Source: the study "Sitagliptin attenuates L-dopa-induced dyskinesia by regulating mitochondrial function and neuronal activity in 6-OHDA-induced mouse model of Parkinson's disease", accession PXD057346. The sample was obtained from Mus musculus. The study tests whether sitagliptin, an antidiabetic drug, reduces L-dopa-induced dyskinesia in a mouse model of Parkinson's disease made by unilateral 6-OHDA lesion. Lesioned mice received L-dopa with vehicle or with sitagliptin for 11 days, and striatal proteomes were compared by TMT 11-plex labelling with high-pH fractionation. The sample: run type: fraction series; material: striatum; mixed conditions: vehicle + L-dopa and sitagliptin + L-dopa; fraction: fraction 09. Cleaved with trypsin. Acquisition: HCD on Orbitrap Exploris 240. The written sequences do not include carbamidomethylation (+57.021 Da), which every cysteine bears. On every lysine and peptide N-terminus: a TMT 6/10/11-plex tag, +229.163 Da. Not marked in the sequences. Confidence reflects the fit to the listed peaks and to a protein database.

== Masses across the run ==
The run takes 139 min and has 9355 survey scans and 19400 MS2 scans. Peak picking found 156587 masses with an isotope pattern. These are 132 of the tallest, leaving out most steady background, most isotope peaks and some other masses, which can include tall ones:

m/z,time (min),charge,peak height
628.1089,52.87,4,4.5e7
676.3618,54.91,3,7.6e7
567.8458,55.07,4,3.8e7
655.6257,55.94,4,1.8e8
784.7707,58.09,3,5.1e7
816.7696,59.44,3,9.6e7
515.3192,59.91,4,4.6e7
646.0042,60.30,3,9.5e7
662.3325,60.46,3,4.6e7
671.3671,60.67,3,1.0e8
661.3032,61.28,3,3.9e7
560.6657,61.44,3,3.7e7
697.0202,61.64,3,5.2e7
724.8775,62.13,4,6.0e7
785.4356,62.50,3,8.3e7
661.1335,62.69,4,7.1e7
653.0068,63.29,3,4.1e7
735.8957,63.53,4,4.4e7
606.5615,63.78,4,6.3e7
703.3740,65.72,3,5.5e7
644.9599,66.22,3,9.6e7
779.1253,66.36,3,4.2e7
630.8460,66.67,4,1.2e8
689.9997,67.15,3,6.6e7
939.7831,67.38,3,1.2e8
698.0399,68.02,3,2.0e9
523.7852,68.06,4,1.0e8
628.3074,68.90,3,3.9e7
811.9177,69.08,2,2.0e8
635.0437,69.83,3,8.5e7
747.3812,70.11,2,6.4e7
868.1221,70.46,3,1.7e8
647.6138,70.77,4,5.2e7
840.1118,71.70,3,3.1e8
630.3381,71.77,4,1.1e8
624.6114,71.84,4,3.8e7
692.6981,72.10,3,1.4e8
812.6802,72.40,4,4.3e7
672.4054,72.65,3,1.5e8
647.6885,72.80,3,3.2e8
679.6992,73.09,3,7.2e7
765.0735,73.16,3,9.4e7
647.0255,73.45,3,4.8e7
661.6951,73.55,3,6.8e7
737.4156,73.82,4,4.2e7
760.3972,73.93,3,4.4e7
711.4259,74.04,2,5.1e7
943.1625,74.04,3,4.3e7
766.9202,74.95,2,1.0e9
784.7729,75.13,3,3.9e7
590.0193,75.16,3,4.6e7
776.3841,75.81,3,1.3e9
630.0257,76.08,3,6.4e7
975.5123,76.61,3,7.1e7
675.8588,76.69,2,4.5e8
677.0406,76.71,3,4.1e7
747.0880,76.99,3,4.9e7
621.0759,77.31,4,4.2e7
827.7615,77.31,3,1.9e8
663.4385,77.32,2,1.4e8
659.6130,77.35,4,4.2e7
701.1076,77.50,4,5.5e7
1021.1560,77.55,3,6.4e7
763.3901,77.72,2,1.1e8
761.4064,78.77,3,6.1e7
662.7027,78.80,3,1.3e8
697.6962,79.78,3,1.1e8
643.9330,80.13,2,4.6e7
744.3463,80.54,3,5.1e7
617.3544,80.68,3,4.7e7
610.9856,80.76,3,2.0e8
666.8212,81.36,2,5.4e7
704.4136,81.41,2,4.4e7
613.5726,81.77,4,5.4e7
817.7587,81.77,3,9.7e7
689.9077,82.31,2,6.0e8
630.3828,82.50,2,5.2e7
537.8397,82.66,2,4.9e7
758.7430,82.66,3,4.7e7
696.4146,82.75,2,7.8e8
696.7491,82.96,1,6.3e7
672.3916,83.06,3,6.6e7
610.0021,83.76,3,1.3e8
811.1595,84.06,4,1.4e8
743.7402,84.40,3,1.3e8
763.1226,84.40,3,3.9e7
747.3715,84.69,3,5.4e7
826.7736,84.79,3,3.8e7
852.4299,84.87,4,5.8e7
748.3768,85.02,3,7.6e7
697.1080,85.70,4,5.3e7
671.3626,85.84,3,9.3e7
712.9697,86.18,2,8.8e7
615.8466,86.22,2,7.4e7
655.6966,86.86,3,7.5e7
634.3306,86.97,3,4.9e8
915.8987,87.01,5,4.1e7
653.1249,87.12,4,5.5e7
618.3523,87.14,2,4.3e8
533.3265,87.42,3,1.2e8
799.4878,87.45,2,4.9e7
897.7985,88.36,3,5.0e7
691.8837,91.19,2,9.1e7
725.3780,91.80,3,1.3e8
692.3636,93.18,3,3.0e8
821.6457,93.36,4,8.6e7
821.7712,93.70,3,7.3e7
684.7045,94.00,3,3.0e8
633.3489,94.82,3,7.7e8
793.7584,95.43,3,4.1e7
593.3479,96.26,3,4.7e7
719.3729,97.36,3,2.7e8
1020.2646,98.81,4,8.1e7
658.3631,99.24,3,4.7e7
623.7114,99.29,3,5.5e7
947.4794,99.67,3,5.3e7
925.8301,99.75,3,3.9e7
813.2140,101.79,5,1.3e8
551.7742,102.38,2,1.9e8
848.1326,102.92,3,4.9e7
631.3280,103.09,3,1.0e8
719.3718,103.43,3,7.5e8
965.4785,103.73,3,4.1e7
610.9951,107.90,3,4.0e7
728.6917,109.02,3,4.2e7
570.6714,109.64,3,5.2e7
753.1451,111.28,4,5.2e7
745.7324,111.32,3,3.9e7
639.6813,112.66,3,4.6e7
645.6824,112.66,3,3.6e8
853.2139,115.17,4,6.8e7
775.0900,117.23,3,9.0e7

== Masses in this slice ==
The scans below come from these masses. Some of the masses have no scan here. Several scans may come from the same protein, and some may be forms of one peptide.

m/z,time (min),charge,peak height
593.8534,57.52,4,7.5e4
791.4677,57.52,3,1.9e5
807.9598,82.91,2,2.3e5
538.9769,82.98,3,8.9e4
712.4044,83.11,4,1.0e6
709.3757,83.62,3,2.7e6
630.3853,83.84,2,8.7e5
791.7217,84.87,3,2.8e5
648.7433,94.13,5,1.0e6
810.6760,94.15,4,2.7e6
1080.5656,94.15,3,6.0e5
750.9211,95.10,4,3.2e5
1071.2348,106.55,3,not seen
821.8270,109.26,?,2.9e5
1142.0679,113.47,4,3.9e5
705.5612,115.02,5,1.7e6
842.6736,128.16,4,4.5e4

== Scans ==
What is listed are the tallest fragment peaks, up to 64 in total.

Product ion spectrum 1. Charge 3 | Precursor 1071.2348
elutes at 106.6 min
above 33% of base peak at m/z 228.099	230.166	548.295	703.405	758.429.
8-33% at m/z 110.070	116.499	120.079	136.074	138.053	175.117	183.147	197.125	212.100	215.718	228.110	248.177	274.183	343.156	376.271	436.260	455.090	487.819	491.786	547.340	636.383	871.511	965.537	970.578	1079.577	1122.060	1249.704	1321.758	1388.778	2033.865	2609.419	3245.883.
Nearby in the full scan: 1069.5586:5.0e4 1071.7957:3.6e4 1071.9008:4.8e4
Assignment: FGNPLLVQDVESYDPVLNPVLNREVR (good, 90%)
From: Cytoplasmic dynein 1 heavy chain 1 (Dync1h1, Q9JHU4)
Assigned peaks: [(120.079, "Imm-F"), (136.074, "Imm-Y"), (175.117, "y(1)"), (197.125, "PV internal"), (212.100, "NP internal"), (230.166, "whole tag"), (274.183, "y(2)"), (343.156, "VQD internal"), (491.786, "y(8)^2"), (548.295, "b(3)"), (703.405, "y(12)^2"), (758.429, "b(5)"), (871.511, "b(6)"), (965.537, "y(8)-NH3"), (970.578, "b(7)"), (1079.577, "y(9)-NH3"), (1388.778, "y(12)-NH3")]

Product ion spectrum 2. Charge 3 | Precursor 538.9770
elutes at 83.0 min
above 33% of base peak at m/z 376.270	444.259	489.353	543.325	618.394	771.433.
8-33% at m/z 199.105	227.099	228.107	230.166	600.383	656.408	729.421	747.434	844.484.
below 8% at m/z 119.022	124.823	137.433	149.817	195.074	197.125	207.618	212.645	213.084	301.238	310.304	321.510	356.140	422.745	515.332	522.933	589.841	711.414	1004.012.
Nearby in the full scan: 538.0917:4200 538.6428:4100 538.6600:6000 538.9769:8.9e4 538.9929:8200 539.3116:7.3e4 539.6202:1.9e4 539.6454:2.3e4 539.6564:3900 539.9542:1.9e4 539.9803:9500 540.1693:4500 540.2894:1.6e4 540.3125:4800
Assignment: VDVLDPEELK (firm, 99%)
From: Protein PBDC1 (Pbdc1, Q9D0B6)
Assigned peaks: [(199.105, "PE-CO internal"), (213.084, "DP internal"), (227.099, "PE internal"), (230.166, "whole tag"), (301.238, "a(1)"), (356.140, "PEE internal"), (376.270, "y(1)"), (422.745, "y(5)^2"), (444.259, "b(2)"), (489.353, "y(2)"), (515.332, "a(3)"), (543.325, "b(3)"), (600.383, "y(3)-H2O"), (618.394, "y(3)"), (656.408, "b(4)"), (729.421, "y(4)-H2O"), (747.434, "y(4)"), (771.433, "b(5)"), (844.484, "y(5)")]

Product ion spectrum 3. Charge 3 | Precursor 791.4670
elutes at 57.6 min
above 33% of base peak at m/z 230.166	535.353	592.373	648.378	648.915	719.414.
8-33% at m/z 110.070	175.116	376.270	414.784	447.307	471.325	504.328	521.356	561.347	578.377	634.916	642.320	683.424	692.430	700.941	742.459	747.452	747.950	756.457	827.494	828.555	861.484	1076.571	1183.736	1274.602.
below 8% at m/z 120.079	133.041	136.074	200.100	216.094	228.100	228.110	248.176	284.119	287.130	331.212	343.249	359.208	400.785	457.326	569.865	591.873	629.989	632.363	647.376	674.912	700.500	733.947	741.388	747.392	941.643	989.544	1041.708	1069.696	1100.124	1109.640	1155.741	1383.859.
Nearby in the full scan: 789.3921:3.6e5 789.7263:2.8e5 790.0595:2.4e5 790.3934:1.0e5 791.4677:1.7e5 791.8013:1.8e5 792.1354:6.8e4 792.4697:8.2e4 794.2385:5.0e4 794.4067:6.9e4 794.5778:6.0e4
Assignment: IKQLQNISQAAASGGAK (firm, 99%)
From: Cytoplasmic dynein 1 heavy chain 1 (Dync1h1, Q9JHU4)
Assigned peaks: [(200.100, "QA internal"), (216.094, "SQ internal"), (230.166, "whole tag"), (287.130, "SQA internal"), (343.249, "b(1)"), (376.270, "y(1)"), (414.784, "b(3)^2"), (447.307, "y(2)"), (471.325, "b(4)^2"), (504.328, "y(3)"), (535.353, "b(5)^2"), (561.347, "y(4)"), (592.373, "b(6)^2"), (648.378, "y(5)"), (648.915, "b(7)^2"), (683.424, "b(8)-H2O^2"), (692.430, "b(8)^2"), (700.500, "b(2)"), (719.414, "y(6)"), (747.452, "b(9)-H2O^2"), (747.950, "b(9)-NH3^2"), (756.457, "b(9)^2"), (827.494, "b(11)^2"), (828.555, "b(3)"), (861.484, "y(8)"), (941.643, "b(4)"), (989.544, "y(9)"), (1041.708, "a(5)"), (1069.696, "b(5)"), (1076.571, "y(10)"), (1155.741, "a(6)"), (1183.736, "b(6)"), (1383.859, "b(8)")]

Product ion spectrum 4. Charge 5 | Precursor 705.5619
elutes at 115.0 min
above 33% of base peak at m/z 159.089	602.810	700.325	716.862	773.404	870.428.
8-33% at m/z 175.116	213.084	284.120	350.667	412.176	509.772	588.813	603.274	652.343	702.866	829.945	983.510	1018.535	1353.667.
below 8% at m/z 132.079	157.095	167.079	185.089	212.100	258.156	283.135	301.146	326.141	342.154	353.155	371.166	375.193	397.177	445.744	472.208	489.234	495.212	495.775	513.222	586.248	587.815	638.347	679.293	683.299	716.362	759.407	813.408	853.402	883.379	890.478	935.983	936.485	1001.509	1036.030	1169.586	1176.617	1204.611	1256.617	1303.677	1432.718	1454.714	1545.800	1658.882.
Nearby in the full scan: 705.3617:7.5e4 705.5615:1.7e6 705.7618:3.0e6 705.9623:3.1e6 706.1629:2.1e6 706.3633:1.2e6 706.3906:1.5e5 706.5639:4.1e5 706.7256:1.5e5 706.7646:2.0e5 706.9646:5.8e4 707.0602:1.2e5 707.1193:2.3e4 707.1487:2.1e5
Assignment: REEFVQWVELLPDAQTPSWLGLPNNAER (firm, 99%)
From: Cytoplasmic dynein 1 heavy chain 1 (Dync1h1, Q9JHU4)
Assigned peaks: [(157.095, "PS-CO internal"), (159.089, "Imm-W"), (167.079, "PS-H2O internal"), (175.116, "y(1)"), (185.089, "PS internal"), (212.100, "PN internal"), (213.084, "PD internal"), (258.156, "b(2)^2"), (283.135, "AQT-H2O internal"), (284.120, "PDA internal"), (301.146, "AQT internal"), (326.141, "PNN internal"), (342.154, "y(6)-NH3^2"), (350.667, "y(6)^2"), (353.155, "PSW-H2O internal"), (371.166, "PSW internal"), (375.193, "y(3)"), (397.177, "PNNA internal"), (412.176, "PDAQ internal"), (445.744, "b(5)^2"), (472.208, "y(4)-NH3"), (489.234, "y(4)"), (509.772, "b(6)^2"), (513.222, "PDAQT internal"), (586.248, "y(5)-NH3"), (602.810, "b(7)^2"), (603.274, "y(5)"), (652.343, "b(8)^2"), (683.299, "y(6)-NH3"), (700.325, "y(6)"), (716.862, "b(9)^2"), (773.404, "b(10)^2"), (813.408, "y(7)"), (829.945, "b(11)^2"), (853.402, "y(8)-NH3"), (870.428, "y(8)"), (890.478, "b(5)"), (935.983, "b(13)^2"), (936.485, "b(13)^2 13C"), (983.510, "y(9)"), (1001.509, "b(6)-NH3"), (1018.535, "b(6)"), (1169.586, "y(10)"), (1176.617, "a(7)"), (1204.611, "b(7)"), (1256.617, "y(11)"), (1303.677, "b(8)"), (1353.667, "y(12)"), (1432.718, "b(9)"), (1454.714, "y(13)"), (1545.800, "b(10)"), (1658.882, "b(11)")]

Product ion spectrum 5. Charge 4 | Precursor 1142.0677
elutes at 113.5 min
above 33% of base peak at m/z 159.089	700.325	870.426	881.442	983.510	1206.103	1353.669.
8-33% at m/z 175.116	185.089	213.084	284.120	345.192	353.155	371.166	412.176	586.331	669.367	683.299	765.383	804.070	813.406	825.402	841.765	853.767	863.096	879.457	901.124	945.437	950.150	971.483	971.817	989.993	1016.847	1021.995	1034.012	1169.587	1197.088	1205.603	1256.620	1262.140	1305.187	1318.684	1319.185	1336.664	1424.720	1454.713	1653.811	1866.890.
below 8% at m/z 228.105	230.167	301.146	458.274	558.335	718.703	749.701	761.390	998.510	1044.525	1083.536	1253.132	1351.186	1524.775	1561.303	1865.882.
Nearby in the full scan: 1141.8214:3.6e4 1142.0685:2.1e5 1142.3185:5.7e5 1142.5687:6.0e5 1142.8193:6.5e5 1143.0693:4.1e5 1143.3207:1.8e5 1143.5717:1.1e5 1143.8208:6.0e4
Compared with scan 4, this peptide measures about 1041.47 Da heavier. Shared peaks include scan 4's y(6), y(7), y(8), y(9), y(10), y(11), y(12) and y(13).
Assignment: DIQM(+15.99)PDGIRREEFVQWVELLPDAQTPSWLGLPNNAER (good, 90%)
From: Cytoplasmic dynein 1 heavy chain 1 (Dync1h1, Q9JHU4)
Assigned peaks: [(159.089, "Imm-W"), (175.116, "y(1)"), (185.089, "PS internal"), (213.084, "PD internal"), (230.167, "whole tag"), (284.120, "PDA internal"), (301.146, "AQT internal"), (345.192, "b(1)"), (353.155, "PSW-H2O internal"), (371.166, "PSW internal"), (412.176, "PDAQ internal"), (458.274, "b(2)"), (558.335, "a(3)"), (586.331, "b(3)"), (669.367, "b(4)-CH4SO"), (683.299, "y(6)-NH3"), (700.325, "y(6)"), (813.406, "y(7)"), (825.402, "b(18)^3"), (863.096, "b(19)^3"), (870.426, "y(8)"), (881.442, "b(6)-CH4SO"), (945.437, "b(6)"), (971.483, "b(22)^3"), (971.817, "b(22)^3 13C"), (983.510, "y(9)"), (989.993, "y(18)^2"), (1021.995, "b(15)-NH3^2"), (1169.587, "y(10)"), (1256.620, "y(11)"), (1353.669, "y(12)"), (1454.713, "y(13)"), (1653.811, "y(15)"), (1865.882, "y(17)"), (1866.890, "y(17) 13C")]

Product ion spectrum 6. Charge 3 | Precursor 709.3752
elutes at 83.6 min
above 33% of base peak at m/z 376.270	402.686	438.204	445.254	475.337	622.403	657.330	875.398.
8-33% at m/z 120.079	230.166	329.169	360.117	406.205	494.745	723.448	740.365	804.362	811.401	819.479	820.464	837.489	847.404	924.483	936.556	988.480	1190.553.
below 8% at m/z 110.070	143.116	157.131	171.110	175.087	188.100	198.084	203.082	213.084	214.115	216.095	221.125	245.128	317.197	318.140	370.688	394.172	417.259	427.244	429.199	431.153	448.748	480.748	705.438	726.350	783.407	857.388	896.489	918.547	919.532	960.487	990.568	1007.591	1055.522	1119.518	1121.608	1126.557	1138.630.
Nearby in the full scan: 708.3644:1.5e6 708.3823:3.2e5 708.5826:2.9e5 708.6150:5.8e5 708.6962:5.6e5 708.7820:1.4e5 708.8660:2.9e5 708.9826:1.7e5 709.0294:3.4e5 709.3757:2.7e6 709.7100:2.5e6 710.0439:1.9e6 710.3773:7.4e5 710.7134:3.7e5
Assignment: SQPDM(+15.99)AIMAVNTFVK (firm, 99%)
From: AP-1 complex subunit beta-1 (Ap1b1, O35643)
Assigned peaks: [(120.079, "Imm-F"), (143.116, "AV-CO internal"), (171.110, "AV internal"), (175.087, "MA-CO internal"), (188.100, "NT-CO internal"), (198.084, "NT-H2O internal"), (203.082, "MA internal"), (213.084, "PD internal"), (214.115, "VN internal"), (216.095, "NT internal"), (230.166, "whole tag"), (245.128, "IM internal"), (317.197, "b(1)"), (360.117, "PDM(+15.99) internal"), (376.270, "y(1)"), (417.259, "a(2)"), (427.244, "b(2)-H2O"), (431.153, "PDM(+15.99)A internal"), (445.254, "b(2)"), (475.337, "y(2)"), (622.403, "y(3)"), (657.330, "b(4)"), (705.438, "y(4)-H2O"), (723.448, "y(4)"), (740.365, "b(5)-CH4SO"), (804.362, "b(5)"), (811.401, "b(6)-CH4SO"), (819.479, "y(5)-H2O"), (820.464, "y(5)-NH3"), (837.489, "y(5)"), (847.404, "a(6)"), (857.388, "b(6)-H2O"), (875.398, "b(6)"), (918.547, "y(6)-H2O"), (919.532, "y(6)-NH3"), (924.483, "b(7)-CH4SO"), (936.556, "y(6)"), (960.487, "a(7)"), (988.480, "b(7)"), (990.568, "y(7)-NH3"), (1007.591, "y(7)"), (1055.522, "b(8)-CH4SO"), (1119.518, "b(8)"), (1121.608, "y(8)-NH3"), (1126.557, "b(9)-CH4SO"), (1138.630, "y(8)"), (1190.553, "b(9)")]

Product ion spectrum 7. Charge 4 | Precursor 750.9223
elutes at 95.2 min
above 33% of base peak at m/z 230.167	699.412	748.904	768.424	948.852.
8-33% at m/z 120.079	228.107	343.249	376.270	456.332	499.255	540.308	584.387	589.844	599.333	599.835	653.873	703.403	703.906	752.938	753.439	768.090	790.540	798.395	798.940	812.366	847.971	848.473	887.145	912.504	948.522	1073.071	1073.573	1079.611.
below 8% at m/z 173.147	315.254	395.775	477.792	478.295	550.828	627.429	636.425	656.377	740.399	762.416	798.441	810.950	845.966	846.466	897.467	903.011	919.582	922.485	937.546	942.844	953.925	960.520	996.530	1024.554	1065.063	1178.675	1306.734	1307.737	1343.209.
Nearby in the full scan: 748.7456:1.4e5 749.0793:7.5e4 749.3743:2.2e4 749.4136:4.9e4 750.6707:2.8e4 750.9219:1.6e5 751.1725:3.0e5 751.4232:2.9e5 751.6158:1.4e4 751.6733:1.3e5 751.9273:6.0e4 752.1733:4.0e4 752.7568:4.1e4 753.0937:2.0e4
Assignment: LLQDVRQDLADVVQVCEGKK (firm, 99%)
From: Cytoplasmic dynein 1 heavy chain 1 (Dync1h1, Q9JHU4)
Assigned peaks: [(230.167, "whole tag"), (315.254, "a(1)"), (343.249, "b(1)"), (376.270, "y(1)"), (395.775, "y(3)^2"), (456.332, "b(2)"), (477.792, "b(6)^2"), (499.255, "QDVR internal"), (540.308, "y(5)^2"), (584.387, "b(3)"), (589.844, "y(6)^2"), (599.333, "b(8)^2"), (599.835, "b(8)^2 13C"), (653.873, "y(7)^2"), (699.412, "b(4)"), (703.403, "y(8)^2"), (703.906, "y(8)^2 13C"), (740.399, "b(11)-NH3^2"), (748.904, "b(11)^2"), (752.938, "y(9)^2"), (768.090, "y(16)^3"), (790.540, "y(3)"), (798.441, "b(12)^2"), (845.966, "y(11)^2"), (846.466, "y(11)^2 13C"), (847.971, "b(13)^2"), (848.473, "b(13)^2 13C"), (919.582, "y(4)"), (937.546, "b(6)-NH3"), (1079.611, "y(5)"), (1178.675, "y(6)"), (1306.734, "y(7)"), (1307.737, "y(7) 13C")]

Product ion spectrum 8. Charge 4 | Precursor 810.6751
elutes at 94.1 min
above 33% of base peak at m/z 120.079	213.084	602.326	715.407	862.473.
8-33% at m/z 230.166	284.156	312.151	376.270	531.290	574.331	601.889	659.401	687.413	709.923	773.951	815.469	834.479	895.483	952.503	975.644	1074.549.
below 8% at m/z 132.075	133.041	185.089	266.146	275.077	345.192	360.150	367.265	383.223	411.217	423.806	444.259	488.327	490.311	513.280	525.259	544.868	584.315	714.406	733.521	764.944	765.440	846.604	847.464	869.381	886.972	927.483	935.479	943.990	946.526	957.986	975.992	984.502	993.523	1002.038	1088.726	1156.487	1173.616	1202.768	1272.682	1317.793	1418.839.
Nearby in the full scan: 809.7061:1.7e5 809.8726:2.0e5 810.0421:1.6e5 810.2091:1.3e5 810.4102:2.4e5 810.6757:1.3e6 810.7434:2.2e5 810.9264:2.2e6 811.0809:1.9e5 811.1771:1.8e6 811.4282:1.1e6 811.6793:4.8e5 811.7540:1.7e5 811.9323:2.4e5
Assignment: DVSALFPDVVNCM(+15.99)QTDNLELKK (firm, 99%)
From: AP-1 complex subunit beta-1 (Ap1b1, O35643)
Assigned peaks: [(120.079, "Imm-F"), (133.041, "Imm-C(cam)"), (185.089, "PD-CO internal"), (213.084, "PD internal"), (230.166, "whole tag"), (275.077, "NC internal"), (312.151, "PDV internal"), (345.192, "b(1)"), (360.150, "FPD internal"), (367.265, "y(2)^2"), (376.270, "y(1)"), (411.217, "PDVV internal"), (423.806, "y(3)^2"), (444.259, "b(2)"), (488.327, "y(4)^2"), (513.280, "b(3)-H2O"), (525.259, "PDVVN internal"), (531.290, "b(3)"), (544.868, "y(5)^2"), (574.331, "a(4)"), (584.315, "b(4)-H2O"), (601.889, "y(6)^2"), (602.326, "b(4)"), (659.401, "y(7)^2"), (687.413, "a(5)"), (709.923, "y(8)^2"), (715.407, "b(5)"), (733.521, "y(2)"), (764.944, "y(9)-H2O^2"), (765.440, "y(9)-NH3^2"), (773.951, "y(9)^2"), (815.469, "y(10)-CH4SO^2"), (834.479, "a(6)"), (846.604, "y(3)"), (847.464, "y(10)^2"), (862.473, "b(6)"), (895.483, "y(11)-CH4SO^2"), (927.483, "y(11)^2"), (952.503, "y(12)-CH4SO^2"), (975.644, "y(4)"), (975.992, "y(12)-NH3^2"), (984.502, "y(12)^2"), (1074.549, "b(8)"), (1088.726, "y(5)"), (1173.616, "b(9)"), (1202.768, "y(6)"), (1272.682, "b(10)"), (1317.793, "y(7)"), (1418.839, "y(8)")]

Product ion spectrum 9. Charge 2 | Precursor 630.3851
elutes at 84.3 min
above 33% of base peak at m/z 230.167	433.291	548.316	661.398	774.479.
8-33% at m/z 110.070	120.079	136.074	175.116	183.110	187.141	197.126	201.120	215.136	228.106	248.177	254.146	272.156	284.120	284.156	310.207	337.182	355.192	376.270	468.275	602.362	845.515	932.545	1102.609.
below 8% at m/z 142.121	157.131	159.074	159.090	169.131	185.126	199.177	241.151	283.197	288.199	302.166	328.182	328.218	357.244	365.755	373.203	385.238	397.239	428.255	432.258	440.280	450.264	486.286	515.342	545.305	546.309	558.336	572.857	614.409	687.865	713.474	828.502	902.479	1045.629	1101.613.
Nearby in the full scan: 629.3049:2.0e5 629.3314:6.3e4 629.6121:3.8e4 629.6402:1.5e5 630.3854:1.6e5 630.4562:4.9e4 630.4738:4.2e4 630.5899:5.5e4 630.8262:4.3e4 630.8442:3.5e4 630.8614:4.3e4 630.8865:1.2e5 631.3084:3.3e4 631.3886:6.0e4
Assignment: QGLALDGK (good, 90%)
From: Arrestin-C (Arr3, Q9EQP6)
Assigned peaks: [(230.167, "whole tag"), (376.270, "y(1)"), (433.291, "y(2)"), (548.316, "y(3)"), (661.398, "y(4)"), (845.515, "y(6)")]

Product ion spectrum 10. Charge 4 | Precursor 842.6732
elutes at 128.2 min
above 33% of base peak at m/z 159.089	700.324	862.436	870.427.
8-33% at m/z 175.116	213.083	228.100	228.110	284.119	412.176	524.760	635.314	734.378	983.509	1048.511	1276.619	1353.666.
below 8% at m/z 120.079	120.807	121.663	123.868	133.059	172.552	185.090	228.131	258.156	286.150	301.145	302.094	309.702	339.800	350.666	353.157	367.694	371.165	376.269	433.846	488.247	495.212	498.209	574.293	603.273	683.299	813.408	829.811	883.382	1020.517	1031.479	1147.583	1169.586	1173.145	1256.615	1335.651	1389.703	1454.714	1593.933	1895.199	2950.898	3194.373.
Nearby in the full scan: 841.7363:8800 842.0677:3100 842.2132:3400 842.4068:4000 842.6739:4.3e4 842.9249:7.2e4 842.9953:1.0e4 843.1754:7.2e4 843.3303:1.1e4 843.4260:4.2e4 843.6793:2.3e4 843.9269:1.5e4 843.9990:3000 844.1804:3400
Relative to scan 4, this peptide measures about 156.11 Da lighter. Shared peaks include that scan's y(6)^2, y(7), y(8), y(9), y(10), y(11), y(12) and y(13). Shifted by that mass: that scan's b(5) to 734.378 (b(4) here), b(6) to 862.436 (b(5) here), b(7) to 1048.511 (b(6) here), b(8) to 1147.583 (b(7) here), b(9) to 1276.619 (b(8) here).
Assignment: EEFVQWVELLPDAQTPSWLGLPNNAER (firm, 99%)
From: Cytoplasmic dynein 1 heavy chain 1 (Dync1h1, Q9JHU4)
Assigned peaks: [(120.079, "Imm-F"), (159.089, "Imm-W"), (175.116, "y(1)"), (185.090, "PS internal"), (213.083, "PD internal"), (228.131, "VQ internal"), (258.156, "WV-CO internal"), (284.119, "PDA internal"), (286.150, "WV internal"), (301.145, "AQT internal"), (350.666, "y(6)^2"), (353.157, "PSW-H2O internal"), (371.165, "PSW internal"), (412.176, "PDAQ internal"), (488.247, "b(2)"), (603.273, "y(5)"), (635.314, "b(3)"), (683.299, "y(6)-NH3"), (700.324, "y(6)"), (734.378, "b(4)"), (813.408, "y(7)"), (862.436, "b(5)"), (870.427, "y(8)"), (983.509, "y(9)"), (1020.517, "a(6)"), (1031.479, "b(6)-NH3"), (1048.511, "b(6)"), (1147.583, "b(7)"), (1169.586, "y(10)"), (1256.615, "y(11)"), (1276.619, "b(8)"), (1335.651, "y(12)-H2O"), (1353.666, "y(12)"), (1389.703, "b(9)"), (1454.714, "y(13)")]

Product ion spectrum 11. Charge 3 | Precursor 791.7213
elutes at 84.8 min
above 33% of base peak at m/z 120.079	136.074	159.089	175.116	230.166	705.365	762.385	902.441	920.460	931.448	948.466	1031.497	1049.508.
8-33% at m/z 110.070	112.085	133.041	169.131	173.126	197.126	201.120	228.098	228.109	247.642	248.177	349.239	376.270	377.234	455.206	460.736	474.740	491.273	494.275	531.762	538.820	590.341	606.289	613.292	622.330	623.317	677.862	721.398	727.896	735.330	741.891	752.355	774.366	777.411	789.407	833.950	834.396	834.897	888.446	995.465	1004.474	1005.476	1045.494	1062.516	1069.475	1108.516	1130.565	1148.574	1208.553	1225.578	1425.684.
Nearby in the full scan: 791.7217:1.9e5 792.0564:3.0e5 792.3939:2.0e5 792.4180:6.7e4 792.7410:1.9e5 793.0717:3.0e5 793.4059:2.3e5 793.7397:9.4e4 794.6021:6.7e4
Assignment: FNVDGWTVYNPVEEYRR (firm, 99%)
From: Myotubularin (Mtm1, Q9Z2C5)
Assigned peaks: [(112.085, "Imm-R-NH3"), (120.079, "Imm-F"), (136.074, "Imm-Y"), (159.089, "Imm-W"), (169.131, "PV-CO internal"), (173.126, "TV-CO internal"), (175.116, "y(1)"), (197.126, "PV internal"), (201.120, "TV internal"), (230.166, "whole tag"), (247.642, "y(3)^2"), (349.239, "a(1)"), (377.234, "b(1)"), (455.206, "PVEE internal"), (474.740, "y(7)^2"), (491.273, "b(2)"), (494.275, "y(3)"), (531.762, "y(8)^2"), (590.341, "b(3)"), (606.289, "y(4)-NH3"), (613.292, "y(9)^2"), (623.317, "y(4)"), (705.365, "b(4)"), (735.330, "y(5)-NH3"), (752.355, "y(5)"), (762.385, "b(5)"), (774.366, "PVEEYR internal"), (834.396, "y(6)-NH3"), (834.897, "y(13)^2"), (948.466, "b(6)"), (1031.497, "b(7)-H2O"), (1045.494, "y(8)-NH3"), (1049.508, "b(7)"), (1062.516, "y(8)"), (1130.565, "b(8)-H2O"), (1148.574, "b(8)"), (1208.553, "y(9)-NH3"), (1225.578, "y(9)"), (1425.684, "b(10)")]
Likely interfering peptide: TYQVCNVFESSQNNWLR, 3+, precursor 792.04. Ions: b(3) 622.330, b(4) 721.398, b(6) 995.465, y(8) 1004.474

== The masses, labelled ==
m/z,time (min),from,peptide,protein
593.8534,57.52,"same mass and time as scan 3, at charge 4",IKQLQNISQAAASGGAK,Dync1h1
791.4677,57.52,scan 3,IKQLQNISQAAASGGAK,Dync1h1
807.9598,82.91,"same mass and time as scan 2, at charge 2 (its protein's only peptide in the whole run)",VDVLDPEELK,Pbdc1 (rests on one peptide)
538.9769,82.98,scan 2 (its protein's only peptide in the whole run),VDVLDPEELK,Pbdc1 (rests on one peptide)
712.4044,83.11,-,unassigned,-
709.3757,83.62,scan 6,SQPDM(+15.99)AIMAVNTFVK,Ap1b1
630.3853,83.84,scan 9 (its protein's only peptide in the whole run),QGLALDGK,Arr3 (rests on one peptide)
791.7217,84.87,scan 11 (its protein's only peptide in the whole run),FNVDGWTVYNPVEEYRR,Mtm1 (rests on one peptide)
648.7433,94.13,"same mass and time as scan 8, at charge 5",DVSALFPDVVNCM(+15.99)QTDNLELKK,Ap1b1
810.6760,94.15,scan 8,DVSALFPDVVNCM(+15.99)QTDNLELKK,Ap1b1
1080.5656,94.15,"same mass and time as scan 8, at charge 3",DVSALFPDVVNCM(+15.99)QTDNLELKK,Ap1b1
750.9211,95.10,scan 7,LLQDVRQDLADVVQVCEGKK,Dync1h1
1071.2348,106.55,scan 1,FGNPLLVQDVESYDPVLNPVLNREVR,Dync1h1
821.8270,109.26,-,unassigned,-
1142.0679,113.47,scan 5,DIQM(+15.99)PDGIRREEFVQWVELLPDAQTPSWLGLPNNAER,Dync1h1
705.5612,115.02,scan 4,REEFVQWVELLPDAQTPSWLGLPNNAER,Dync1h1
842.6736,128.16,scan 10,EEFVQWVELLPDAQTPSWLGLPNNAER,Dync1h1

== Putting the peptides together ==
- Scans 1, 3, 4, 5, 7 and 10: 6 peptides of Cytoplasmic dynein 1 heavy chain 1 (Dync1h1, Q9JHU4). These scans cover residues 3627-3652, 4291-4327, 4421-4440 and 4484-4500 of its 4644 residues.
- Scans 6 and 8: 2 peptides of AP-1 complex subunit beta-1 (Ap1b1, O35643). These scans cover residues 46-67 and 79-93 of its 943 residues.